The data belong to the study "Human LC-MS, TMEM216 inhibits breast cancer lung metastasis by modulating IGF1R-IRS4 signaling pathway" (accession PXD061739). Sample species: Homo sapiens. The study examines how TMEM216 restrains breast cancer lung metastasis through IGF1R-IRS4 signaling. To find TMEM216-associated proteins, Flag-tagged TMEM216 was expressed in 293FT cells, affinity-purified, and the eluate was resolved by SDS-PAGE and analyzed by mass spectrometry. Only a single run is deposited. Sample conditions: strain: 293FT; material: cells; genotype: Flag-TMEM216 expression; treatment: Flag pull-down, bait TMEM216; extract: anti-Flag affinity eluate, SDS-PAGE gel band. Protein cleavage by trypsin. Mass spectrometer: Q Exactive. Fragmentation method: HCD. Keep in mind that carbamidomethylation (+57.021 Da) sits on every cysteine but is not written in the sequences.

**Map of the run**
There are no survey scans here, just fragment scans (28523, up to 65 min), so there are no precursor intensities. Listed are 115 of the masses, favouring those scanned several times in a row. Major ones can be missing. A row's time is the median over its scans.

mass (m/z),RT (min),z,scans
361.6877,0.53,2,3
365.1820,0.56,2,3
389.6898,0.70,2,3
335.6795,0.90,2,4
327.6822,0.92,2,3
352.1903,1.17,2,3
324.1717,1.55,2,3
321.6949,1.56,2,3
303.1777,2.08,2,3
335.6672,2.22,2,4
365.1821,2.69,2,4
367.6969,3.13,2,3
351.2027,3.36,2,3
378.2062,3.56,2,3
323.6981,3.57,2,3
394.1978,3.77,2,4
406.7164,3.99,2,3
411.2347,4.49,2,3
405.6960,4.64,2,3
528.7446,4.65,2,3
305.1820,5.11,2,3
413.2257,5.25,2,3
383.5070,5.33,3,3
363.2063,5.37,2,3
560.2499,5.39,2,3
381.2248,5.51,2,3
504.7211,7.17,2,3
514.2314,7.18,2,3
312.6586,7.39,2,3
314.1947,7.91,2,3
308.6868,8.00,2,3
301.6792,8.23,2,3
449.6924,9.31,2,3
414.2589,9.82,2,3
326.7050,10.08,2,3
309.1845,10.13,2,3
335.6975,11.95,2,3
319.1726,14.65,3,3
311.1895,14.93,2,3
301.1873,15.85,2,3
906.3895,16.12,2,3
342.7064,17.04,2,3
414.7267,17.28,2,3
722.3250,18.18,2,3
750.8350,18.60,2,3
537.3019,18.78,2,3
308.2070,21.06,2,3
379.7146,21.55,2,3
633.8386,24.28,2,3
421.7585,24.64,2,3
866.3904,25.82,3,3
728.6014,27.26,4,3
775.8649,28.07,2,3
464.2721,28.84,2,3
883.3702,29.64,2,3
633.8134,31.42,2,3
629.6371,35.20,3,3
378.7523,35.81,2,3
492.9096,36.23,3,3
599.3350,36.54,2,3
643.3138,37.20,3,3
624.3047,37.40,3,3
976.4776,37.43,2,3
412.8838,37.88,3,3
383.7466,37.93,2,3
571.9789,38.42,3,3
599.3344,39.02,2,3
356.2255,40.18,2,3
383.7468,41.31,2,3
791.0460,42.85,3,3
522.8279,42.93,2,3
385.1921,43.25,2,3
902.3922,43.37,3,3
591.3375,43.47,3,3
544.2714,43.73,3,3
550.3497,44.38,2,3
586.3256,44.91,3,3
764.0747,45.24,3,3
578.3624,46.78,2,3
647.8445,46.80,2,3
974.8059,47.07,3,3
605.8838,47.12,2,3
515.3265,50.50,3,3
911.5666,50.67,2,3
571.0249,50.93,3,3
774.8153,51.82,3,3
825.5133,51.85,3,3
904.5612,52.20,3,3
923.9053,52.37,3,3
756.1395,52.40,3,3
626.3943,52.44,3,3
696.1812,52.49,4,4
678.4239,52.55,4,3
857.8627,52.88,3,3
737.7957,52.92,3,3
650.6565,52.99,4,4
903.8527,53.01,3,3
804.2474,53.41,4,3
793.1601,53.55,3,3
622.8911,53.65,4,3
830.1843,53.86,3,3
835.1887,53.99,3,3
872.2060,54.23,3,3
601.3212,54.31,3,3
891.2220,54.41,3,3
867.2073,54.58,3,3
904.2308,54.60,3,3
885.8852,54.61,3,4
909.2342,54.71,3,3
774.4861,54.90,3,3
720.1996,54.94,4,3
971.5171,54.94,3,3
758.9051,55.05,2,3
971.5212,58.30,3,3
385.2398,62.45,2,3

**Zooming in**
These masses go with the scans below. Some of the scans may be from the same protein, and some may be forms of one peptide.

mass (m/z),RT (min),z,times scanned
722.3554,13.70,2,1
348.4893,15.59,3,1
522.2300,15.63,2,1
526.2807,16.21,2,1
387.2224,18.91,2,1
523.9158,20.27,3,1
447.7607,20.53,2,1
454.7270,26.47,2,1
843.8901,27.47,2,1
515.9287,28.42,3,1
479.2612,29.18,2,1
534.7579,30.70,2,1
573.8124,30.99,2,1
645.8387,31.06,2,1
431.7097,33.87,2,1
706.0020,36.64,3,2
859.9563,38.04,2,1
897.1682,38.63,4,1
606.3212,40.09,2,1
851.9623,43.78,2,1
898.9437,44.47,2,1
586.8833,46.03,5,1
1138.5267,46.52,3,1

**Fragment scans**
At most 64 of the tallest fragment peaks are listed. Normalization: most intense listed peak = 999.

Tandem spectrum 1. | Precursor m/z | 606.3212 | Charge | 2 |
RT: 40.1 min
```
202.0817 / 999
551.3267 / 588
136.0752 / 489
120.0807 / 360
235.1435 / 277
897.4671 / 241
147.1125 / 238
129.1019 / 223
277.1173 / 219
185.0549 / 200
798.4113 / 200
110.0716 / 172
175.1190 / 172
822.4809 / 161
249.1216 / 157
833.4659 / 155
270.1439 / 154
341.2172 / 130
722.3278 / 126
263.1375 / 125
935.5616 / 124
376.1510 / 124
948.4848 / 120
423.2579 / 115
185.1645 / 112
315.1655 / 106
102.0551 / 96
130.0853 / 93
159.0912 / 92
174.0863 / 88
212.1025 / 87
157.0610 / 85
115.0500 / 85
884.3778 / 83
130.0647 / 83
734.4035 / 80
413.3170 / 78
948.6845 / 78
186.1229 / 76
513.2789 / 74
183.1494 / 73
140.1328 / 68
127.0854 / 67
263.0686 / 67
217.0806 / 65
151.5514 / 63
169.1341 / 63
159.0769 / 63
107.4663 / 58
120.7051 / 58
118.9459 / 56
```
Candidate: SNIVDM[Oxidation]LYLK, confident
From: Metal transporter CNNM3 (CNNM3, Q8NE01)
Peak annotations: [(129.1019, "y1-H2O"), (130.0853, "y1-NH3"), (136.0752, "Imm-Y"), (147.1125, "y1"), (174.0863, "a2"), (185.0549, "b2-NH3"), (202.0817, "b2"), (315.1655, "b3"), (376.1510, "int(DM[Oxidation]L)"), (423.2579, "y3"), (734.4035, "y6-CH4SO"), (798.4113, "y6"), (897.4671, "y7")]

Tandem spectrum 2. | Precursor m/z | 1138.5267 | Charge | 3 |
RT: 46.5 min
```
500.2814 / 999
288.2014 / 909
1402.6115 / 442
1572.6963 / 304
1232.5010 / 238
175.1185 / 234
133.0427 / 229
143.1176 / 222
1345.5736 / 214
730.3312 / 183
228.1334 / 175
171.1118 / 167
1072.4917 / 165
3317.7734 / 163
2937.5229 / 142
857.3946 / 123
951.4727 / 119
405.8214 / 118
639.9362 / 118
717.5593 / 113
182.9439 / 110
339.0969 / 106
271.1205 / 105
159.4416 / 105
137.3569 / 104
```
Candidate: AVGEPMRPLAEECCQLGLGLCDQVDDPDLR, probable
From: Importin-4 (IPO4, Q8TEX9)
Peak annotations: [(133.0427, "Imm-C(cam)"), (143.1176, "a2"), (171.1118, "b2"), (175.1185, "y1"), (228.1334, "b3"), (288.2014, "y2"), (500.2814, "y4"), (730.3312, "y6"), (1072.4917, "y9"), (1232.5010, "y10"), (1345.5736, "y11"), (1402.6115, "y12"), (1572.6963, "y14")]

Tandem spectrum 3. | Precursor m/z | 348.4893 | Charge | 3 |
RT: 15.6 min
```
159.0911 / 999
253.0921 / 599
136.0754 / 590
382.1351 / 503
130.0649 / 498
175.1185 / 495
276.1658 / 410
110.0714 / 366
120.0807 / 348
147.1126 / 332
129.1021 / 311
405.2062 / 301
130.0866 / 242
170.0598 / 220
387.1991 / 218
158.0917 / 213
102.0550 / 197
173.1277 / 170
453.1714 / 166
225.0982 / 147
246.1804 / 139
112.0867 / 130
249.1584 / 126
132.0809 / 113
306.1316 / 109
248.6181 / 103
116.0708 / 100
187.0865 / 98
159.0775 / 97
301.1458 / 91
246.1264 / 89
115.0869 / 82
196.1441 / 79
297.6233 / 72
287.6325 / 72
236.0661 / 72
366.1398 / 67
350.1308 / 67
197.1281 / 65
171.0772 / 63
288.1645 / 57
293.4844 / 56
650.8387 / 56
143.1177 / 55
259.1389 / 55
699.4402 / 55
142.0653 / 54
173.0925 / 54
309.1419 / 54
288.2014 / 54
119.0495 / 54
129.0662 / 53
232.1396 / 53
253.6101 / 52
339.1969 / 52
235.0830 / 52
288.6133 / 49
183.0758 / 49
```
Candidate: DHEAWETR, confident
From: Tubulin-specific chaperone D (TBCD, Q9BTW9)
Peak annotations: [(102.0550, "Imm-E"), (110.0714, "Imm-H"), (112.0867, "Imm-R-NH3"), (158.0917, "y1-NH3"), (159.0911, "Imm-W"), (175.1185, "y1"), (225.0982, "a2"), (235.0830, "b2-H2O"), (253.0921, "b2"), (259.1389, "y2-NH3"), (276.1658, "y2"), (287.6325, "y4-NH3^2"), (382.1351, "b3"), (387.1991, "y3-H2O"), (405.2062, "y3"), (453.1714, "b4")]

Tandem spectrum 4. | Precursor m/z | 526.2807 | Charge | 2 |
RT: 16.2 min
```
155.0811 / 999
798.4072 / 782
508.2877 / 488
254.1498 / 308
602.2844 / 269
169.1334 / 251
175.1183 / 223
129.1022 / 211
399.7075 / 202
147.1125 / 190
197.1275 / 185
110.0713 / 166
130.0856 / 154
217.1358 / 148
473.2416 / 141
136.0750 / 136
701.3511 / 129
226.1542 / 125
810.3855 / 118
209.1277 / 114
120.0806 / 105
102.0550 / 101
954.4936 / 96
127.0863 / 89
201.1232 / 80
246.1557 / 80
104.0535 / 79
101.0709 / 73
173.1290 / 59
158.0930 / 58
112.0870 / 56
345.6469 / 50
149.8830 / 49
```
Candidate: PGVPVEGSPGR, confident
From: Metal transporter CNNM3 (CNNM3, Q8NE01)
Peak annotations: [(102.0550, "Imm-E"), (112.0870, "Imm-R-NH3"), (127.0863, "a2"), (155.0811, "b2"), (158.0930, "y1-NH3"), (169.1334, "int(VP-CO)"), (175.1183, "y1"), (197.1275, "int(VP)"), (226.1542, "a3"), (254.1498, "b3"), (399.7075, "y8^2"), (473.2416, "y5"), (602.2844, "y6"), (701.3511, "y7"), (798.4072, "y8"), (954.4936, "y10")]

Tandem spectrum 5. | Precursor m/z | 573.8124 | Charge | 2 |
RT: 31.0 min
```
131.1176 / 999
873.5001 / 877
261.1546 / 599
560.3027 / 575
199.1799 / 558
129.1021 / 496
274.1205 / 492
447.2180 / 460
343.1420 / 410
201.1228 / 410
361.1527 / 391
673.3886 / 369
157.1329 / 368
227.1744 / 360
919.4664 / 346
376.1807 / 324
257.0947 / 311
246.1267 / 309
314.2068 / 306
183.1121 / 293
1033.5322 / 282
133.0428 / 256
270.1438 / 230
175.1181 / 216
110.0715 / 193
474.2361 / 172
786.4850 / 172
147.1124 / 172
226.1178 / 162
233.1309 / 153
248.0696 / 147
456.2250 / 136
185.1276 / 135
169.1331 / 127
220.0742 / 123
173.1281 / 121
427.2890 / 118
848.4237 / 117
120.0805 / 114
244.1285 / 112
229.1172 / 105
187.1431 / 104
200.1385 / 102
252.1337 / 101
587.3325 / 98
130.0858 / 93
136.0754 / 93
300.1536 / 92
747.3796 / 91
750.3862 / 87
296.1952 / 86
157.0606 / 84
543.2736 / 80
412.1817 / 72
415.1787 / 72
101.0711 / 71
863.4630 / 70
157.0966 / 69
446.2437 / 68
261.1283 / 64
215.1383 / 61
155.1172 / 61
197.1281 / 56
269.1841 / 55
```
Candidate: ICSLILADNK, confident
From: Importin-4 (IPO4, Q8TEX9)
Peak annotations: [(129.1021, "y1-H2O"), (130.0858, "y1-NH3"), (133.0428, "Imm-C(cam)"), (147.1124, "y1"), (157.1329, "int(LA-CO)"), (173.1281, "int(SL-CO)"), (183.1121, "int(SL-H2O)"), (185.1276, "int(LA)"), (199.1799, "int(LI-CO)"), (201.1228, "int(SL)"), (220.0742, "int(CS-CO)"), (227.1744, "int(LI)"), (244.1285, "y2-NH3"), (246.1267, "a2"), (248.0696, "int(CS)"), (261.1546, "y2"), (274.1205, "b2"), (296.1952, "int(SLI-H2O)"), (300.1536, "int(LAD)"), (314.2068, "int(SLI)"), (343.1420, "b3-H2O"), (361.1527, "b3"), (376.1807, "y3"), (427.2890, "int(SLIL)"), (446.2437, "a4"), (447.2180, "y4"), (456.2250, "b4-H2O"), (474.2361, "b4"), (543.2736, "y5-NH3"), (560.3027, "y5"), (673.3886, "y6"), (873.5001, "y8"), (1033.5322, "y9")]

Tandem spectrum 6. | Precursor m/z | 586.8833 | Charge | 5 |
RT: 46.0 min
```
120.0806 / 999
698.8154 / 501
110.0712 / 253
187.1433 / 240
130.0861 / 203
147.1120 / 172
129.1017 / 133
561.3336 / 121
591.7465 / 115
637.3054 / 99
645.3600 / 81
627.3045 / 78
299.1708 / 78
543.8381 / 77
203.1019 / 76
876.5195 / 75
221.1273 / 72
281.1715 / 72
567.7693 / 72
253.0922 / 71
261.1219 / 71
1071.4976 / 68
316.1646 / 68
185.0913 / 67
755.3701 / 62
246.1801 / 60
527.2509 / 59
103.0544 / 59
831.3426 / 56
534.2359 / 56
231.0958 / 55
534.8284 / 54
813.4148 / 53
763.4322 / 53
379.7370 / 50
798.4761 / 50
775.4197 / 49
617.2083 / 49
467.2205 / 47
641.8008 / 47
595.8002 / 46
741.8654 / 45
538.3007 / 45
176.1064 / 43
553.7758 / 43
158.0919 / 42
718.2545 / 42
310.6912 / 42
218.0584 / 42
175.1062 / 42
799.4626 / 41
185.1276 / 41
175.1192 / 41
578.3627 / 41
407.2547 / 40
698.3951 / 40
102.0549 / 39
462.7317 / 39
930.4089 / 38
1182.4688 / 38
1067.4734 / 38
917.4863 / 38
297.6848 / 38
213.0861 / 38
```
Candidate: TLDHVLTHGCFDIFTTEEDHPFAVK isolated at M+1, confident
From: Tubulin-specific chaperone D (TBCD, Q9BTW9)
Peak annotations: [(102.0549, "Imm-E"), (110.0712, "Imm-H"), (120.0806, "Imm-F"), (129.1017, "y1-H2O"), (130.0861, "y1-NH3"), (147.1120, "y1"), (175.1062, "int(TT-CO)"), (185.0913, "int(TT-H2O)"), (187.1433, "a2"), (203.1019, "int(TT)"), (213.0861, "int(TE-H2O)"), (218.0584, "int(GC)"), (231.0958, "int(TE)"), (246.1801, "y2"), (253.0922, "int(DH)"), (281.1715, "y5^2"), (316.1646, "int(PFA)"), (462.7317, "y8-H2O^2"), (467.2205, "b4"), (527.2509, "y9-H2O^2"), (561.3336, "y5"), (567.7693, "b10^2"), (637.3054, "y11^2"), (698.3951, "y6"), (698.8154, "b12^2"), (755.3701, "b13^2"), (813.4148, "y7"), (917.4863, "b8"), (1071.4976, "y9")]

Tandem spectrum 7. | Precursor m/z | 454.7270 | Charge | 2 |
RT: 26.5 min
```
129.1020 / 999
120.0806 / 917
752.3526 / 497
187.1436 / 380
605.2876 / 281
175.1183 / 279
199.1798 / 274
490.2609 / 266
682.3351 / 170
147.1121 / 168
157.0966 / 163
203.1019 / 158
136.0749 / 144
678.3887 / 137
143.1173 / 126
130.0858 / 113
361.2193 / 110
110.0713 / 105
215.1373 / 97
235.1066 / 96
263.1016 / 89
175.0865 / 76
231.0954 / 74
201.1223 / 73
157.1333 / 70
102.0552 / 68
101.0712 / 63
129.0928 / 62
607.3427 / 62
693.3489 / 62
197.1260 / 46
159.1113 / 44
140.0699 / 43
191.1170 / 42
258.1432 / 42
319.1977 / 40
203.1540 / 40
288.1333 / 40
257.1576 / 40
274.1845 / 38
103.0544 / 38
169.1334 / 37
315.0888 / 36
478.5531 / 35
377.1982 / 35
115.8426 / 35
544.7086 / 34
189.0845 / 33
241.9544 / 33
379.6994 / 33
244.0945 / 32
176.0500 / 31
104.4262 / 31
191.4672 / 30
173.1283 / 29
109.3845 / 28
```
Candidate: GVFDESVR, confident
From: Integrator complex subunit 5 (INTS5, Q6P9B9)
Peak annotations: [(102.0552, "Imm-E"), (120.0806, "Imm-F"), (129.1020, "a2"), (157.0966, "b2"), (175.1183, "y1"), (235.1066, "int(FD-CO)"), (257.1576, "y2-NH3"), (263.1016, "int(FD)"), (274.1845, "y2"), (361.2193, "y3"), (490.2609, "y4"), (605.2876, "y5"), (752.3526, "y6")]

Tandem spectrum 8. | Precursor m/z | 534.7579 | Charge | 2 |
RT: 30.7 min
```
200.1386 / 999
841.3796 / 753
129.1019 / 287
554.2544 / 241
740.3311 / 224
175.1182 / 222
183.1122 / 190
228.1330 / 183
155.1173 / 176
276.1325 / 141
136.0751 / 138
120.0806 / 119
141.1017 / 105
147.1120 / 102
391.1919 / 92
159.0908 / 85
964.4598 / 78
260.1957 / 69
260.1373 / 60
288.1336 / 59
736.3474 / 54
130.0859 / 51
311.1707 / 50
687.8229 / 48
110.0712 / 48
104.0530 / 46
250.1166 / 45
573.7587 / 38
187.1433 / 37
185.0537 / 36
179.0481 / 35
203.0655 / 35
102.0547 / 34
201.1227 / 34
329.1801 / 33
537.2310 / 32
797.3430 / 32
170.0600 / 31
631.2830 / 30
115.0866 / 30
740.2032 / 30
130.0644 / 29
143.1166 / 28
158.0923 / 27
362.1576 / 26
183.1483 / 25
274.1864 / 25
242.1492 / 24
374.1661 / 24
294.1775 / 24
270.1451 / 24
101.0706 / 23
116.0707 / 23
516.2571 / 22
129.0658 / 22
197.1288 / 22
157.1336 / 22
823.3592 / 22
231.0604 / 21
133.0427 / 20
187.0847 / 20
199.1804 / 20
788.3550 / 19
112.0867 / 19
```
Candidate: NITWYSER, confident
From: Dymeclin (DYM, Q7RTS9)
Peak annotations: [(102.0547, "Imm-E"), (112.0867, "Imm-R-NH3"), (136.0751, "Imm-Y"), (158.0923, "y1-NH3"), (159.0908, "Imm-W"), (175.1182, "y1"), (200.1386, "a2"), (228.1330, "b2"), (260.1373, "int(TW-CO)"), (288.1336, "int(TW)"), (311.1707, "b3-H2O"), (329.1801, "b3"), (362.1576, "y5-NH3^2"), (374.1661, "y3-NH3"), (391.1919, "y3"), (537.2310, "y4-NH3"), (554.2544, "y4"), (740.3311, "y5"), (841.3796, "y6")]

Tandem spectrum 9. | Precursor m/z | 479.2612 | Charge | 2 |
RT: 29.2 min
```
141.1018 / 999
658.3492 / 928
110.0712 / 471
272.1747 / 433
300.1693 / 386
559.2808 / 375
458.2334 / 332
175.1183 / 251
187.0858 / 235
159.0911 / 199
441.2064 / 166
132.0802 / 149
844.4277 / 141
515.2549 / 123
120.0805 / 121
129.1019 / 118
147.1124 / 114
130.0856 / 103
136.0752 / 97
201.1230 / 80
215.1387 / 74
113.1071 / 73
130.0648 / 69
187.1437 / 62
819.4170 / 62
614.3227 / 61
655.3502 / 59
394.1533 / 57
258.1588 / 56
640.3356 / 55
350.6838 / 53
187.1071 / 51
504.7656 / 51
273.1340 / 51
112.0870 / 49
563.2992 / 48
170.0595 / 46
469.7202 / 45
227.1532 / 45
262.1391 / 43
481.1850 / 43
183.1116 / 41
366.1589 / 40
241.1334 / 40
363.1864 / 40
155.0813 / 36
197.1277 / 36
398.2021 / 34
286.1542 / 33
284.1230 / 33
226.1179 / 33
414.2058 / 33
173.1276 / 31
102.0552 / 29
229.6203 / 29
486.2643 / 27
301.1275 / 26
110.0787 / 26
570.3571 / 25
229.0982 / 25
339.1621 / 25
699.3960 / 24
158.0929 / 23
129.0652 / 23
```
Candidate: LWVTPGER, confident
From: Uncharacterized protein KIAA2013 (KIAA2013, Q8IYS2)
Peak annotations: [(102.0552, "Imm-E"), (112.0870, "Imm-R-NH3"), (155.0813, "int(PG)"), (158.0929, "y1-NH3"), (159.0911, "Imm-W"), (173.1276, "int(VT-CO)"), (175.1183, "y1"), (183.1116, "int(VT-H2O)"), (201.1230, "int(VT)"), (229.6203, "y4^2"), (258.1588, "int(WV-CO)"), (272.1747, "a2"), (284.1230, "int(PGE)"), (286.1542, "int(WV)"), (300.1693, "b2"), (414.2058, "y7-NH3^2"), (441.2064, "y4-NH3"), (458.2334, "y4"), (559.2808, "y5"), (640.3356, "y6-H2O"), (658.3492, "y6"), (844.4277, "y7")]

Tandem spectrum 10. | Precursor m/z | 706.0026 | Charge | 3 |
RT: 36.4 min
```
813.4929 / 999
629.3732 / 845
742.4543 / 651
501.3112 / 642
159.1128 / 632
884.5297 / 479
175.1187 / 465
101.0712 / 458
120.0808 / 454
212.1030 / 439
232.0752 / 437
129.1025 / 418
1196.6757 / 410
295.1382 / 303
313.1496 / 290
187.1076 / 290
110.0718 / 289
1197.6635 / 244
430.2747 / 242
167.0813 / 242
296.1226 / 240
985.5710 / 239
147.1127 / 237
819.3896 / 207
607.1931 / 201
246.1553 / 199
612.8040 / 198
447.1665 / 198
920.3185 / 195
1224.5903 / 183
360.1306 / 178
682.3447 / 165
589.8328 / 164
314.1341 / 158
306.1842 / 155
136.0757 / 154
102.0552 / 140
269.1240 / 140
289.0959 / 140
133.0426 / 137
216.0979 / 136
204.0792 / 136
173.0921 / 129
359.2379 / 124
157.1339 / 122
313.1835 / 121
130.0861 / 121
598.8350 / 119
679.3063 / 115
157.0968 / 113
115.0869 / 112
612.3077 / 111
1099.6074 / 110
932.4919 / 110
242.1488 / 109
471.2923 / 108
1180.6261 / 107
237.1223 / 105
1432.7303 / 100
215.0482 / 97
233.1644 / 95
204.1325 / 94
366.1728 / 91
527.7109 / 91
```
Candidate: ACQSCPSEPNTAALQAALAR, confident
From: Importin-4 (IPO4, Q8TEX9)
Peak annotations: [(101.0712, "Imm-Q"), (102.0552, "Imm-E"), (133.0426, "Imm-C(cam)"), (173.0921, "int(TA)"), (175.1187, "y1"), (204.0792, "a2"), (212.1030, "int(PN)"), (216.0979, "int(QS)"), (232.0752, "b2"), (242.1488, "int(LQ)"), (246.1553, "y2"), (289.0959, "int(CQ)"), (295.1382, "int(PNT-H2O)"), (296.1226, "int(PSE-H2O)"), (313.1496, "int(PNT)"), (313.1835, "int(ALQ)"), (314.1341, "int(PSE)"), (359.2379, "y3"), (360.1306, "b3"), (430.2747, "y4"), (447.1665, "b4"), (501.3112, "y5"), (589.8328, "y12-H2O^2"), (598.8350, "y12^2"), (607.1931, "b5"), (629.3732, "y6"), (742.4543, "y7"), (813.4929, "y8"), (884.5297, "y9"), (920.3185, "b8"), (985.5710, "y10"), (1099.6074, "y11"), (1196.6757, "y12")]

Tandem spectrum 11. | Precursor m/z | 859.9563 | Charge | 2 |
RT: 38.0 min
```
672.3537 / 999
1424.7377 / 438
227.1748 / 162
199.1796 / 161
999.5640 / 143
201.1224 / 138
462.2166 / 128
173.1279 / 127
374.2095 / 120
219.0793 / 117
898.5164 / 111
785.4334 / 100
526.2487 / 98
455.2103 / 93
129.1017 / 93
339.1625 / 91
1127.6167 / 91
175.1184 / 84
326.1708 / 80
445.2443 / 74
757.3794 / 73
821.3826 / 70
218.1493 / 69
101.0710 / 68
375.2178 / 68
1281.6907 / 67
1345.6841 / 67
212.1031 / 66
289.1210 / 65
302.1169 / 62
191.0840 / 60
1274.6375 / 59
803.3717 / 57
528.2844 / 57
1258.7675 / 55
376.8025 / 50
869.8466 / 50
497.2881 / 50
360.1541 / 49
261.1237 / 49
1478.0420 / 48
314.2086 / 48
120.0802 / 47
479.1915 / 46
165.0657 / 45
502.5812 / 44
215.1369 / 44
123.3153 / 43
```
Candidate: LIM[Oxidation]AM[Oxidation]QTLIPIDEAK, confident
From: Importin-4 (IPO4, Q8TEX9)
Peak annotations: [(101.0710, "Imm-Q"), (129.1017, "y1-H2O"), (191.0840, "int(M[Oxidation]A-CO)"), (199.1796, "a2"), (201.1224, "y2-NH3"), (215.1369, "int(TL)"), (218.1493, "y2"), (219.0793, "int(M[Oxidation]A)"), (227.1748, "b2"), (261.1237, "int(IM[Oxidation])"), (326.1708, "int(PID)"), (374.2095, "b3"), (445.2443, "b4"), (455.2103, "int(PIDE)"), (462.2166, "y4"), (526.2487, "int(PIDEA)"), (528.2844, "b5-CH4SO"), (672.3537, "y6"), (785.4334, "y7"), (803.3717, "b7-H2O"), (821.3826, "b7"), (898.5164, "y8"), (999.5640, "y9"), (1127.6167, "y10"), (1274.6375, "y11"), (1281.6907, "y12-CH4SO"), (1345.6841, "y12")]

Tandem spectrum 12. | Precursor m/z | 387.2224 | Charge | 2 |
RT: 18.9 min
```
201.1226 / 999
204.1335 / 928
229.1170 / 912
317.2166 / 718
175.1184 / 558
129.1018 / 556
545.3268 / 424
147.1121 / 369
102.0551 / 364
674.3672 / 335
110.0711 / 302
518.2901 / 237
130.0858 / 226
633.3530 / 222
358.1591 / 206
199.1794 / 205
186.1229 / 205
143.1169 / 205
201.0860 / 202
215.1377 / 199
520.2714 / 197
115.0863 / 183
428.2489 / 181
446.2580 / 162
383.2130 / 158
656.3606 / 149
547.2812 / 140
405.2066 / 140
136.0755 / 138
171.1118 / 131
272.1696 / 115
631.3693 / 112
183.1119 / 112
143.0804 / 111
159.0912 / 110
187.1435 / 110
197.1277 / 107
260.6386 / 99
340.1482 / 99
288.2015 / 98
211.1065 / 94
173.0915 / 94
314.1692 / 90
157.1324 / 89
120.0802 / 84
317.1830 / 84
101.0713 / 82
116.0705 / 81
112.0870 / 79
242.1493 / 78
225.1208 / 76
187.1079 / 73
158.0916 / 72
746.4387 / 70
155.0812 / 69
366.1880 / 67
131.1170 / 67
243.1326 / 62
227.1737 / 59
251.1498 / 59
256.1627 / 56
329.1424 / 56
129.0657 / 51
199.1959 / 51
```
Candidate: VEVEIGK, confident
From: Metal transporter CNNM3 (CNNM3, Q8NE01)
Peak annotations: [(102.0551, "Imm-E"), (129.1018, "y1-H2O"), (130.0858, "y1-NH3"), (143.1169, "int(IG-CO)"), (147.1121, "y1"), (171.1118, "int(IG)"), (186.1229, "y2-H2O"), (187.1079, "y2-NH3"), (201.1226, "a2"), (204.1335, "y2"), (211.1065, "b2-H2O"), (215.1377, "int(EI-CO)"), (225.1208, "int(EI-H2O)"), (229.1170, "b2"), (243.1326, "int(EI)"), (317.2166, "y3"), (340.1482, "int(EVE-H2O)"), (358.1591, "int(EVE)"), (428.2489, "y4-H2O"), (446.2580, "y4"), (545.3268, "y5"), (656.3606, "y6-H2O"), (674.3672, "y6")]

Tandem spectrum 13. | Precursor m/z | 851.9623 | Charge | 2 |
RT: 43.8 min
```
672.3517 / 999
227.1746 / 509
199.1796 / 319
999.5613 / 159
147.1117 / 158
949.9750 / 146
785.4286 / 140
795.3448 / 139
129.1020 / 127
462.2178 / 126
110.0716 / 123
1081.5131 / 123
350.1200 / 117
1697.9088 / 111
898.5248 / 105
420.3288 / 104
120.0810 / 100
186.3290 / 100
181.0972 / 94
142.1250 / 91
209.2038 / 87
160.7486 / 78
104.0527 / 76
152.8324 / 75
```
Compared with scan 11, this peptide measures about 15.99 Da lighter. The peaks in common include scan 11's b2, y4, y6, y7, y8 and y9.
Candidate: LIMAM[Oxidation]QTLIPIDEAK, likely; else LIM[Oxidation]AMQTLIPIDEAK, unlikely
The peaks do not settle the modification site.
From: Importin-4 (IPO4, Q8TEX9)
Peak annotations (top candidate): [(104.0527, "Imm-M"), (129.1020, "y1-H2O"), (147.1117, "y1"), (199.1796, "a2"), (227.1746, "b2"), (350.1200, "int(MAM[Oxidation])"), (462.2178, "y4"), (672.3517, "y6"), (785.4286, "y7"), (898.5248, "y8"), (999.5613, "y9")]

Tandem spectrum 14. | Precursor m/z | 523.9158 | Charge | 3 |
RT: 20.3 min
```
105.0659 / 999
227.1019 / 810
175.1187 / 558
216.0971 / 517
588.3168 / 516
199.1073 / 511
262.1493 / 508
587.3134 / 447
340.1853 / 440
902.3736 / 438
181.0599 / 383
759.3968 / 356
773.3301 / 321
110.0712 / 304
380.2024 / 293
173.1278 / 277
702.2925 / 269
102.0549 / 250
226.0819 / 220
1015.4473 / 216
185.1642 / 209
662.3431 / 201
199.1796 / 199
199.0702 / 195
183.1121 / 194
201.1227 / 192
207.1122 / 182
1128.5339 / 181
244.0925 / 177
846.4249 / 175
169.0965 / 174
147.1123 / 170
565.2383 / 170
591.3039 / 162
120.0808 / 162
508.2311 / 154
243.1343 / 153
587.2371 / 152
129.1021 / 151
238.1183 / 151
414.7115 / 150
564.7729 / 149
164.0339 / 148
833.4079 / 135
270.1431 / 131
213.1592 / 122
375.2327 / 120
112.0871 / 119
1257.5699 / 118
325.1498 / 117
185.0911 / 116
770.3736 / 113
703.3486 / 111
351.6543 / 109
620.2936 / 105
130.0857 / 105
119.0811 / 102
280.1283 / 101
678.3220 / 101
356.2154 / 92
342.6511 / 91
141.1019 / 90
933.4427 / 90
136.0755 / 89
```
Candidate: SQPELIEAHTCER, confident
From: Tubulin-specific chaperone D (TBCD, Q9BTW9)
Peak annotations: [(102.0549, "Imm-E"), (110.0712, "Imm-H"), (112.0871, "Imm-R-NH3"), (175.1187, "y1"), (199.0702, "b2-NH3"), (216.0971, "b2"), (340.1853, "int(PEL)"), (342.6511, "y5-H2O^2"), (351.6543, "y5^2"), (356.2154, "int(ELI)"), (508.2311, "y8^2"), (564.7729, "y9^2"), (565.2383, "y4"), (620.2936, "y10-H2O^2"), (702.2925, "y5"), (773.3301, "y6"), (902.3736, "y7"), (1015.4473, "y8"), (1128.5339, "y9"), (1257.5699, "y10")]

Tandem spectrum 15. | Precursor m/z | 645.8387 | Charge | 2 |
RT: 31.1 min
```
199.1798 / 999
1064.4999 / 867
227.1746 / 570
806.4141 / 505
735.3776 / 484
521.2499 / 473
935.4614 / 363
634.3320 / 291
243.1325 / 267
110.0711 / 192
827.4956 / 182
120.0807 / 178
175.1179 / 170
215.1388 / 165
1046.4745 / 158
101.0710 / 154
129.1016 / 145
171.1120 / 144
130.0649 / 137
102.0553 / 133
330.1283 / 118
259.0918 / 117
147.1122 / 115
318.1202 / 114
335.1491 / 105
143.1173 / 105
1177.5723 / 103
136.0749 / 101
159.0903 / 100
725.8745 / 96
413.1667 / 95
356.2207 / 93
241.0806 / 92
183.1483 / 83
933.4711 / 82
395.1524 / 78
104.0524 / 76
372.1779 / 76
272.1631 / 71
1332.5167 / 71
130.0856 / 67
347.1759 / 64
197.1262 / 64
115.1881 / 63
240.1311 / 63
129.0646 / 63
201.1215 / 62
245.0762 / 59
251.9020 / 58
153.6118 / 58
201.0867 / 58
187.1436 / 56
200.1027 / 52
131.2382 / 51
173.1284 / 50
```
Candidate: LLEEATISVCR, confident
From: Dymeclin (DYM, Q7RTS9)
Peak annotations: [(102.0553, "Imm-E"), (173.1284, "int(IS-CO)"), (175.1179, "y1"), (187.1436, "int(TI-CO)"), (197.1262, "int(TI-H2O)"), (199.1798, "a2"), (201.0867, "int(EA)"), (201.1215, "int(IS)"), (215.1388, "int(TI)"), (227.1746, "b2"), (241.0806, "int(EE-H2O)"), (243.1325, "int(LE)"), (259.0918, "int(EE)"), (318.1202, "y2-NH3"), (330.1283, "int(EEA)"), (335.1491, "y2"), (356.2207, "b3"), (372.1779, "int(LEE)"), (521.2499, "y4"), (634.3320, "y5"), (735.3776, "y6"), (806.4141, "y7"), (935.4614, "y8"), (1046.4745, "y9-H2O"), (1064.4999, "y9"), (1177.5723, "y10")]

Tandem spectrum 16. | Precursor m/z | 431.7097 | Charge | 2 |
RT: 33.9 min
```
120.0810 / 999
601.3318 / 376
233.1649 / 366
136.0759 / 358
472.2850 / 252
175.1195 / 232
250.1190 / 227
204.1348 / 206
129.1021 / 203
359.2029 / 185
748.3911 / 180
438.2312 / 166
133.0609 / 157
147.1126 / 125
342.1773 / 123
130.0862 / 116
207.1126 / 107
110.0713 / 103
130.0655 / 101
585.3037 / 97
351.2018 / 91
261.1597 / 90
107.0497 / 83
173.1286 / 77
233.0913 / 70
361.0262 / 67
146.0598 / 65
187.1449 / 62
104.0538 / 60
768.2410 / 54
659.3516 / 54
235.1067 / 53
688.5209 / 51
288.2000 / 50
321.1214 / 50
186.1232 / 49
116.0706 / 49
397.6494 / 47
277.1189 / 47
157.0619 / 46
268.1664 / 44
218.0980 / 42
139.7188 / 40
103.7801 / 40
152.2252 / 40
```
Candidate: NYFSFGK, probable
From: Transmembrane protein 87A (TMEM87A, Q8NBN3)
Peak annotations: [(120.0810, "Imm-F"), (129.1021, "y1-H2O"), (130.0862, "y1-NH3"), (136.0759, "Imm-Y"), (147.1126, "y1"), (186.1232, "y2-H2O"), (204.1348, "y2"), (250.1190, "a2"), (351.2018, "y3"), (438.2312, "y4"), (585.3037, "y5")]

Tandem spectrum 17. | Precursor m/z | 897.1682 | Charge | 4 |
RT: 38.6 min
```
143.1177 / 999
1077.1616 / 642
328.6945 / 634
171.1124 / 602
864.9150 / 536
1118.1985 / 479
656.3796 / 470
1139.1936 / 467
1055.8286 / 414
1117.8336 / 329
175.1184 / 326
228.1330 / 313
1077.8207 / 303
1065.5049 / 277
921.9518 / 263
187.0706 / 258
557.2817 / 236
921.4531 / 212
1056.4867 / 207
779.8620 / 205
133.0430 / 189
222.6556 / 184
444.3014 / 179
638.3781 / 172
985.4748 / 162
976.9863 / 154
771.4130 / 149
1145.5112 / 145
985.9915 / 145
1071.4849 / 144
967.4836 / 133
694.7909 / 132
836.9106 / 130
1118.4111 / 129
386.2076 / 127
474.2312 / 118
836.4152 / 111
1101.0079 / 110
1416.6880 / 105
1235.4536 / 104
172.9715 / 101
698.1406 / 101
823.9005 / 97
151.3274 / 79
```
Against scan 2, this peptide measures about 172.09 Da heavier. Shared peaks include that scan's b2, b3 and y1.
Candidate: AVGEPM[Oxidation]RPLAEECCQLGLGLCDQVDDPDLRR, confident
From: Importin-4 (IPO4, Q8TEX9)
Peak annotations: [(133.0430, "Imm-C(cam)"), (143.1177, "a2"), (171.1124, "b2"), (175.1184, "y1"), (187.0706, "int(GE)"), (222.6556, "y3^2"), (228.1330, "b3"), (328.6945, "y5^2"), (386.2076, "y6^2"), (444.3014, "y3"), (557.2817, "y9^2"), (638.3781, "y5-H2O"), (656.3796, "y5"), (771.4130, "y6"), (779.8620, "y13^2"), (836.4152, "y14^2"), (836.9106, "y14^2 iso1"), (864.9150, "y15^2"), (921.4531, "y16^2"), (921.9518, "y16^2 iso1"), (967.4836, "y8-H2O"), (976.9863, "y17-NH3^2"), (985.4748, "y17^2"), (1056.4867, "y18-H2O^2"), (1065.5049, "y18^2"), (1077.1616, "y27^3"), (1139.1936, "y29^3"), (1145.5112, "y19^2")]

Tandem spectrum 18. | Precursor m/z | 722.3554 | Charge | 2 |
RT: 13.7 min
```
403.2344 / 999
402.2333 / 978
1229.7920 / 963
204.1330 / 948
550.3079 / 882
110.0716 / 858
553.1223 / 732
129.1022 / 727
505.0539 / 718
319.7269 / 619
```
Candidate: KEAAAQEAGADTPGK, possible
From: Formin-like protein 1 (FMNL1, O95466), if the peptide is right
Peak annotations: [(129.1022, "y1-H2O"), (204.1330, "y2"), (402.2333, "y4")]

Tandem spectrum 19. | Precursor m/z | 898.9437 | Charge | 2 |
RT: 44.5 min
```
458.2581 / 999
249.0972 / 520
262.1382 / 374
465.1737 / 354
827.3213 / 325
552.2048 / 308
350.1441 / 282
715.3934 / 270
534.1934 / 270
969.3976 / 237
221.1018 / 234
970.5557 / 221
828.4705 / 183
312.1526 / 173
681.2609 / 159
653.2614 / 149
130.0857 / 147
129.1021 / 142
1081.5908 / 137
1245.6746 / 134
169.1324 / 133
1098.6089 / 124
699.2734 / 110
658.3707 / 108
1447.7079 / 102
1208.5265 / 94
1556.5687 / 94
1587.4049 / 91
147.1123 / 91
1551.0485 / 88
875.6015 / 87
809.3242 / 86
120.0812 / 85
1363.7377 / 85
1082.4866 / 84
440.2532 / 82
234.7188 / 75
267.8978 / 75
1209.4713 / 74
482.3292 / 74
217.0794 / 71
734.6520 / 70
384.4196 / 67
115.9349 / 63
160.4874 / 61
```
Candidate: [Gln->pyro-Glu]-QHTDSFQAALGSLPVDK, confident
From: Importin-4 (IPO4, Q8TEX9)
Peak annotations: [(120.0812, "Imm-F"), (129.1021, "y1-H2O"), (130.0857, "y1-NH3"), (147.1123, "y1"), (217.0794, "int(TD)"), (221.1018, "a2"), (249.0972, "b2"), (262.1382, "y2"), (312.1526, "int(PVD)"), (350.1441, "b3"), (440.2532, "y4-H2O"), (458.2581, "y4"), (465.1737, "b4"), (534.1934, "b5-H2O"), (552.2048, "b5"), (658.3707, "y6"), (681.2609, "b6-H2O"), (699.2734, "b6"), (715.3934, "y7"), (809.3242, "b7-H2O"), (827.3213, "b7"), (828.4705, "y8"), (969.3976, "b9"), (970.5557, "y10"), (1081.5908, "y11-NH3"), (1082.4866, "b10"), (1098.6089, "y11"), (1208.5265, "b12-H2O"), (1245.6746, "y12")]

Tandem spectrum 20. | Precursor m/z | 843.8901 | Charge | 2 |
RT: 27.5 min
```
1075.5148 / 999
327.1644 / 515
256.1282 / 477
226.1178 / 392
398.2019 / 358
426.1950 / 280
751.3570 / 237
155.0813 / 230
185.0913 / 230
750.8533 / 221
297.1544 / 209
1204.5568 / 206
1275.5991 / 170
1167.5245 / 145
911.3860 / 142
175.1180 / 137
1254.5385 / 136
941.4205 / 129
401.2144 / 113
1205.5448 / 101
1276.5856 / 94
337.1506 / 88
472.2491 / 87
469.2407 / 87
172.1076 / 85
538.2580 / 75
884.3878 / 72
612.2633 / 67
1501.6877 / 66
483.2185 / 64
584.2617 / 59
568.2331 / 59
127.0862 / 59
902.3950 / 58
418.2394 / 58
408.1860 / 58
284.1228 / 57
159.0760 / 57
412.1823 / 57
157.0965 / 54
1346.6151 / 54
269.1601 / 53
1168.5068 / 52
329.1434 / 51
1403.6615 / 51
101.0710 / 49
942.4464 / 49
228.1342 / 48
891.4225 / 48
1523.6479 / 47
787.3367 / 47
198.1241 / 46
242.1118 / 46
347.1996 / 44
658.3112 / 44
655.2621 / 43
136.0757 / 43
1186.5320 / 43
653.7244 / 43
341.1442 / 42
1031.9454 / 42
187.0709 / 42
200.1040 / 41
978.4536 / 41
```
Candidate: GEPGAAEPSACLEAATR, confident
From: Uncharacterized protein KIAA2013 (KIAA2013, Q8IYS2)
Peak annotations: [(159.0760, "a2"), (175.1180, "y1"), (187.0709, "b2"), (200.1040, "int(GAA)"), (226.1178, "int(PGA)"), (256.1282, "a3"), (284.1228, "b3"), (297.1544, "int(PGAA)"), (329.1434, "int(GAAE)"), (341.1442, "b4"), (347.1996, "y3"), (401.2144, "y4-NH3"), (412.1823, "b5"), (418.2394, "y4"), (426.1950, "int(PGAAE)"), (483.2185, "b6"), (538.2580, "y10^2"), (584.2617, "a7"), (612.2633, "b7"), (750.8533, "y15^2"), (751.3570, "y15^2 iso1"), (891.4225, "y8"), (978.4536, "y9"), (1075.5148, "y10"), (1186.5320, "y11-H2O"), (1204.5568, "y11"), (1275.5991, "y12"), (1346.6151, "y13"), (1403.6615, "y14")]

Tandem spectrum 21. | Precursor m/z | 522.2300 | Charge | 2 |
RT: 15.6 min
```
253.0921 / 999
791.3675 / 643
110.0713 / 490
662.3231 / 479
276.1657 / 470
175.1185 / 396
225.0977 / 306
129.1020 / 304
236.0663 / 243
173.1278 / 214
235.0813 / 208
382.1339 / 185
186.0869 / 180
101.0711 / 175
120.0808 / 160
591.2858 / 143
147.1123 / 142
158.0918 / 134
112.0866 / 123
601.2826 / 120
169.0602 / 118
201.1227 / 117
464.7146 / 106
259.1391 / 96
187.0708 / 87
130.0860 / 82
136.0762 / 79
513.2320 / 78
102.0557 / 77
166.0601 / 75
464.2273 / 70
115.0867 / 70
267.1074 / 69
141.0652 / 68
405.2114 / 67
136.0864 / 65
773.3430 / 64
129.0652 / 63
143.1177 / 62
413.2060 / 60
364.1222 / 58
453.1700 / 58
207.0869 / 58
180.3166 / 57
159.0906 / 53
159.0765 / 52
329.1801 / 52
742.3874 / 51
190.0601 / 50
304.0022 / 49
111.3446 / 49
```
Same neutral mass as scan 3, at another charge and at about the same time. Recurring here: that scan's b2, b3, b4, y1, y2 and y3.
Candidate: DHEAWETR, confident
From: Tubulin-specific chaperone D (TBCD, Q9BTW9)
Peak annotations: [(102.0557, "Imm-E"), (110.0713, "Imm-H"), (112.0866, "Imm-R-NH3"), (158.0918, "y1-NH3"), (159.0906, "Imm-W"), (175.1185, "y1"), (225.0977, "a2"), (235.0813, "b2-H2O"), (253.0921, "b2"), (259.1391, "y2-NH3"), (267.1074, "int(HE)"), (276.1657, "y2"), (364.1222, "b3-H2O"), (382.1339, "b3"), (405.2114, "y3"), (453.1700, "b4"), (464.7146, "y7^2"), (591.2858, "y4"), (662.3231, "y5"), (791.3675, "y6")]

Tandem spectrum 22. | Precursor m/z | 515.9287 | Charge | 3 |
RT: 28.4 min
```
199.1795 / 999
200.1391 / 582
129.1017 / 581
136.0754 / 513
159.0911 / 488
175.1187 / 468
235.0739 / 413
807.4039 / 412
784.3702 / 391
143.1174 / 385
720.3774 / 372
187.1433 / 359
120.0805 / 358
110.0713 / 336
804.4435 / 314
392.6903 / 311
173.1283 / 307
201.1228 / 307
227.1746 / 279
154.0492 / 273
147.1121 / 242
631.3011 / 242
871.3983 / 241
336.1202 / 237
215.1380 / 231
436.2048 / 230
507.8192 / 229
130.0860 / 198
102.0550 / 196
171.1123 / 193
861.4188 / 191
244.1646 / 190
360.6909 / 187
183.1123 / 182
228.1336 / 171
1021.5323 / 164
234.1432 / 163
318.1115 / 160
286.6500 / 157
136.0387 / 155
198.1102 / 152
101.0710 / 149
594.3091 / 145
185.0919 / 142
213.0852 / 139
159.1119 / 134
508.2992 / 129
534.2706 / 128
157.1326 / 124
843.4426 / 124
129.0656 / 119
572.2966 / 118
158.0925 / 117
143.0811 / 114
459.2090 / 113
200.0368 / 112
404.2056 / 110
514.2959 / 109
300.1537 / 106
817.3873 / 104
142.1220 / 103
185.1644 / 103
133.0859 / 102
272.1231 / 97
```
Candidate: LLSM[Oxidation]TLSPDLHM[Oxidation]R, confident
From: Tubulin-specific chaperone D (TBCD, Q9BTW9)
Peak annotations: [(110.0713, "Imm-H"), (158.0925, "y1-NH3"), (175.1187, "y1"), (199.1795, "a2"), (227.1746, "b2"), (286.6500, "y4^2"), (318.1115, "int(SM[Oxidation]T-H2O)"), (336.1202, "int(SM[Oxidation]T)"), (360.6909, "y6-CH4SO^2"), (392.6903, "y6^2"), (404.2056, "y7-CH4SO^2"), (436.2048, "y7^2"), (459.2090, "y3"), (508.2992, "y4-CH4SO"), (534.2706, "y9-H2O^2"), (572.2966, "y4"), (720.3774, "y6-CH4SO"), (784.3702, "y6"), (807.4039, "y7-CH4SO"), (871.3983, "y7"), (1021.5323, "y9-CH4SO")]

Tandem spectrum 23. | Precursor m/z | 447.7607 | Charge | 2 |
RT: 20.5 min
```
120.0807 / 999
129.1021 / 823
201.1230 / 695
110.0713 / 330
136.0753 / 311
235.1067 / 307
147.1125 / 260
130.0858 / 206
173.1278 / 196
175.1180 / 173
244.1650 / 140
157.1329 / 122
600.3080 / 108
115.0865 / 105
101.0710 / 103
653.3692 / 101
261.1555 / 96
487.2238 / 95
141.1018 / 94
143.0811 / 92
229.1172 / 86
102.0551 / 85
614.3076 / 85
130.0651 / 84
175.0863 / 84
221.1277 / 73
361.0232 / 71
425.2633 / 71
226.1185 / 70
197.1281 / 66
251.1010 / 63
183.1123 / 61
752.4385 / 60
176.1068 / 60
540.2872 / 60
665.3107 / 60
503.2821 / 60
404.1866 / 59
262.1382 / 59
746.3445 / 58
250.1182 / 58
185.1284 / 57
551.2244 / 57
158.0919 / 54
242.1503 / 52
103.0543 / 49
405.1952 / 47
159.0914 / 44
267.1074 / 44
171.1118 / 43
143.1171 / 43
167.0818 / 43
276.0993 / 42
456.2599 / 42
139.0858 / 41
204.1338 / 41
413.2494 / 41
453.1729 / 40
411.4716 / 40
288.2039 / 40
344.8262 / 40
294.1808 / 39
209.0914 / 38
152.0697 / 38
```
Candidate: AAVLDHLR, confident
From: Integrator complex subunit 5 (INTS5, Q6P9B9)
Peak annotations: [(110.0713, "Imm-H"), (115.0865, "a2"), (143.0811, "b2"), (158.0919, "y1-NH3"), (175.1180, "y1"), (242.1503, "b3"), (262.1382, "y4-NH3^2"), (288.2039, "y2"), (425.2633, "y3"), (540.2872, "y4"), (653.3692, "y5"), (752.4385, "y6")]

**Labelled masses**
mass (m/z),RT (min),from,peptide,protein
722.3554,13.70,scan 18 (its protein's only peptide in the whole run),KEAAAQEAGADTPGK (uncertain),"FMNL1, if the peptide is right (rests on one peptide)"
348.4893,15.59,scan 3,DHEAWETR,TBCD
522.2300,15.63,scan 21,DHEAWETR,TBCD
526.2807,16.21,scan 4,PGVPVEGSPGR,CNNM3
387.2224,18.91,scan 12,VEVEIGK,CNNM3
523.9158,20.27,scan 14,SQPELIEAHTCER,TBCD
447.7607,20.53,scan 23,AAVLDHLR,INTS5
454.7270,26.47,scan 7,GVFDESVR,INTS5
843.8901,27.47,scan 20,GEPGAAEPSACLEAATR,KIAA2013
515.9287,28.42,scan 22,LLSM[Oxidation]TLSPDLHM[Oxidation]R,TBCD
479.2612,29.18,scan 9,LWVTPGER,KIAA2013
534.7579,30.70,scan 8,NITWYSER,DYM
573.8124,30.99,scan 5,ICSLILADNK,IPO4
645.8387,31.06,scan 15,LLEEATISVCR,DYM
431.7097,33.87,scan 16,NYFSFGK,TMEM87A
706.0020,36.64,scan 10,ACQSCPSEPNTAALQAALAR,IPO4
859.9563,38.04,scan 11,LIM[Oxidation]AM[Oxidation]QTLIPIDEAK,IPO4
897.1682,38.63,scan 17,AVGEPM[Oxidation]RPLAEECCQLGLGLCDQVDDPDLRR,IPO4
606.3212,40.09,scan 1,SNIVDM[Oxidation]LYLK,CNNM3
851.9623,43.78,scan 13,LIMAM[Oxidation]QTLIPIDEAK (site uncertain),IPO4
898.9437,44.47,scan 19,[Gln->pyro-Glu]-QHTDSFQAALGSLPVDK,IPO4
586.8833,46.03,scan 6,TLDHVLTHGCFDIFTTEEDHPFAVK isolated at M+1,TBCD
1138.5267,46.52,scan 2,AVGEPMRPLAEECCQLGLGLCDQVDDPDLR,IPO4

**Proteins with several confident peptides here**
- Scans 1, 4 and 12: 3 peptides of Metal transporter CNNM3 (CNNM3, Q8NE01). These scans cover residues 357-366, 566-572 and 693-703 of its 707 residues.
- Scans 2, 5, 10, 11, 13, 17 and 19: 6 peptides of Importin-4 (IPO4, Q8TEX9). These scans cover residues 206-220, 554-584, 731-750, 1026-1035 and 1054-1070 of its 1081 residues.
- Scans 3, 6, 14, 21 and 22: 4 peptides of Tubulin-specific chaperone D (TBCD, Q9BTW9). These scans cover residues 143-150, 606-618, 889-901 and 1046-1070 of its 1192 residues.
- Scans 7 and 23: 2 peptides of Integrator complex subunit 5 (INTS5, Q6P9B9). These scans cover residues 71-86 of its 1019 residues.
- Scans 8 and 15: 2 peptides of Dymeclin (DYM, Q7RTS9). These scans cover residues 52-62 and 421-428 of its 669 residues.
- Scans 9 and 20: 2 peptides of Uncharacterized protein KIAA2013 (KIAA2013, Q8IYS2). These scans cover residues 55-71 and 107-114 of its 634 residues.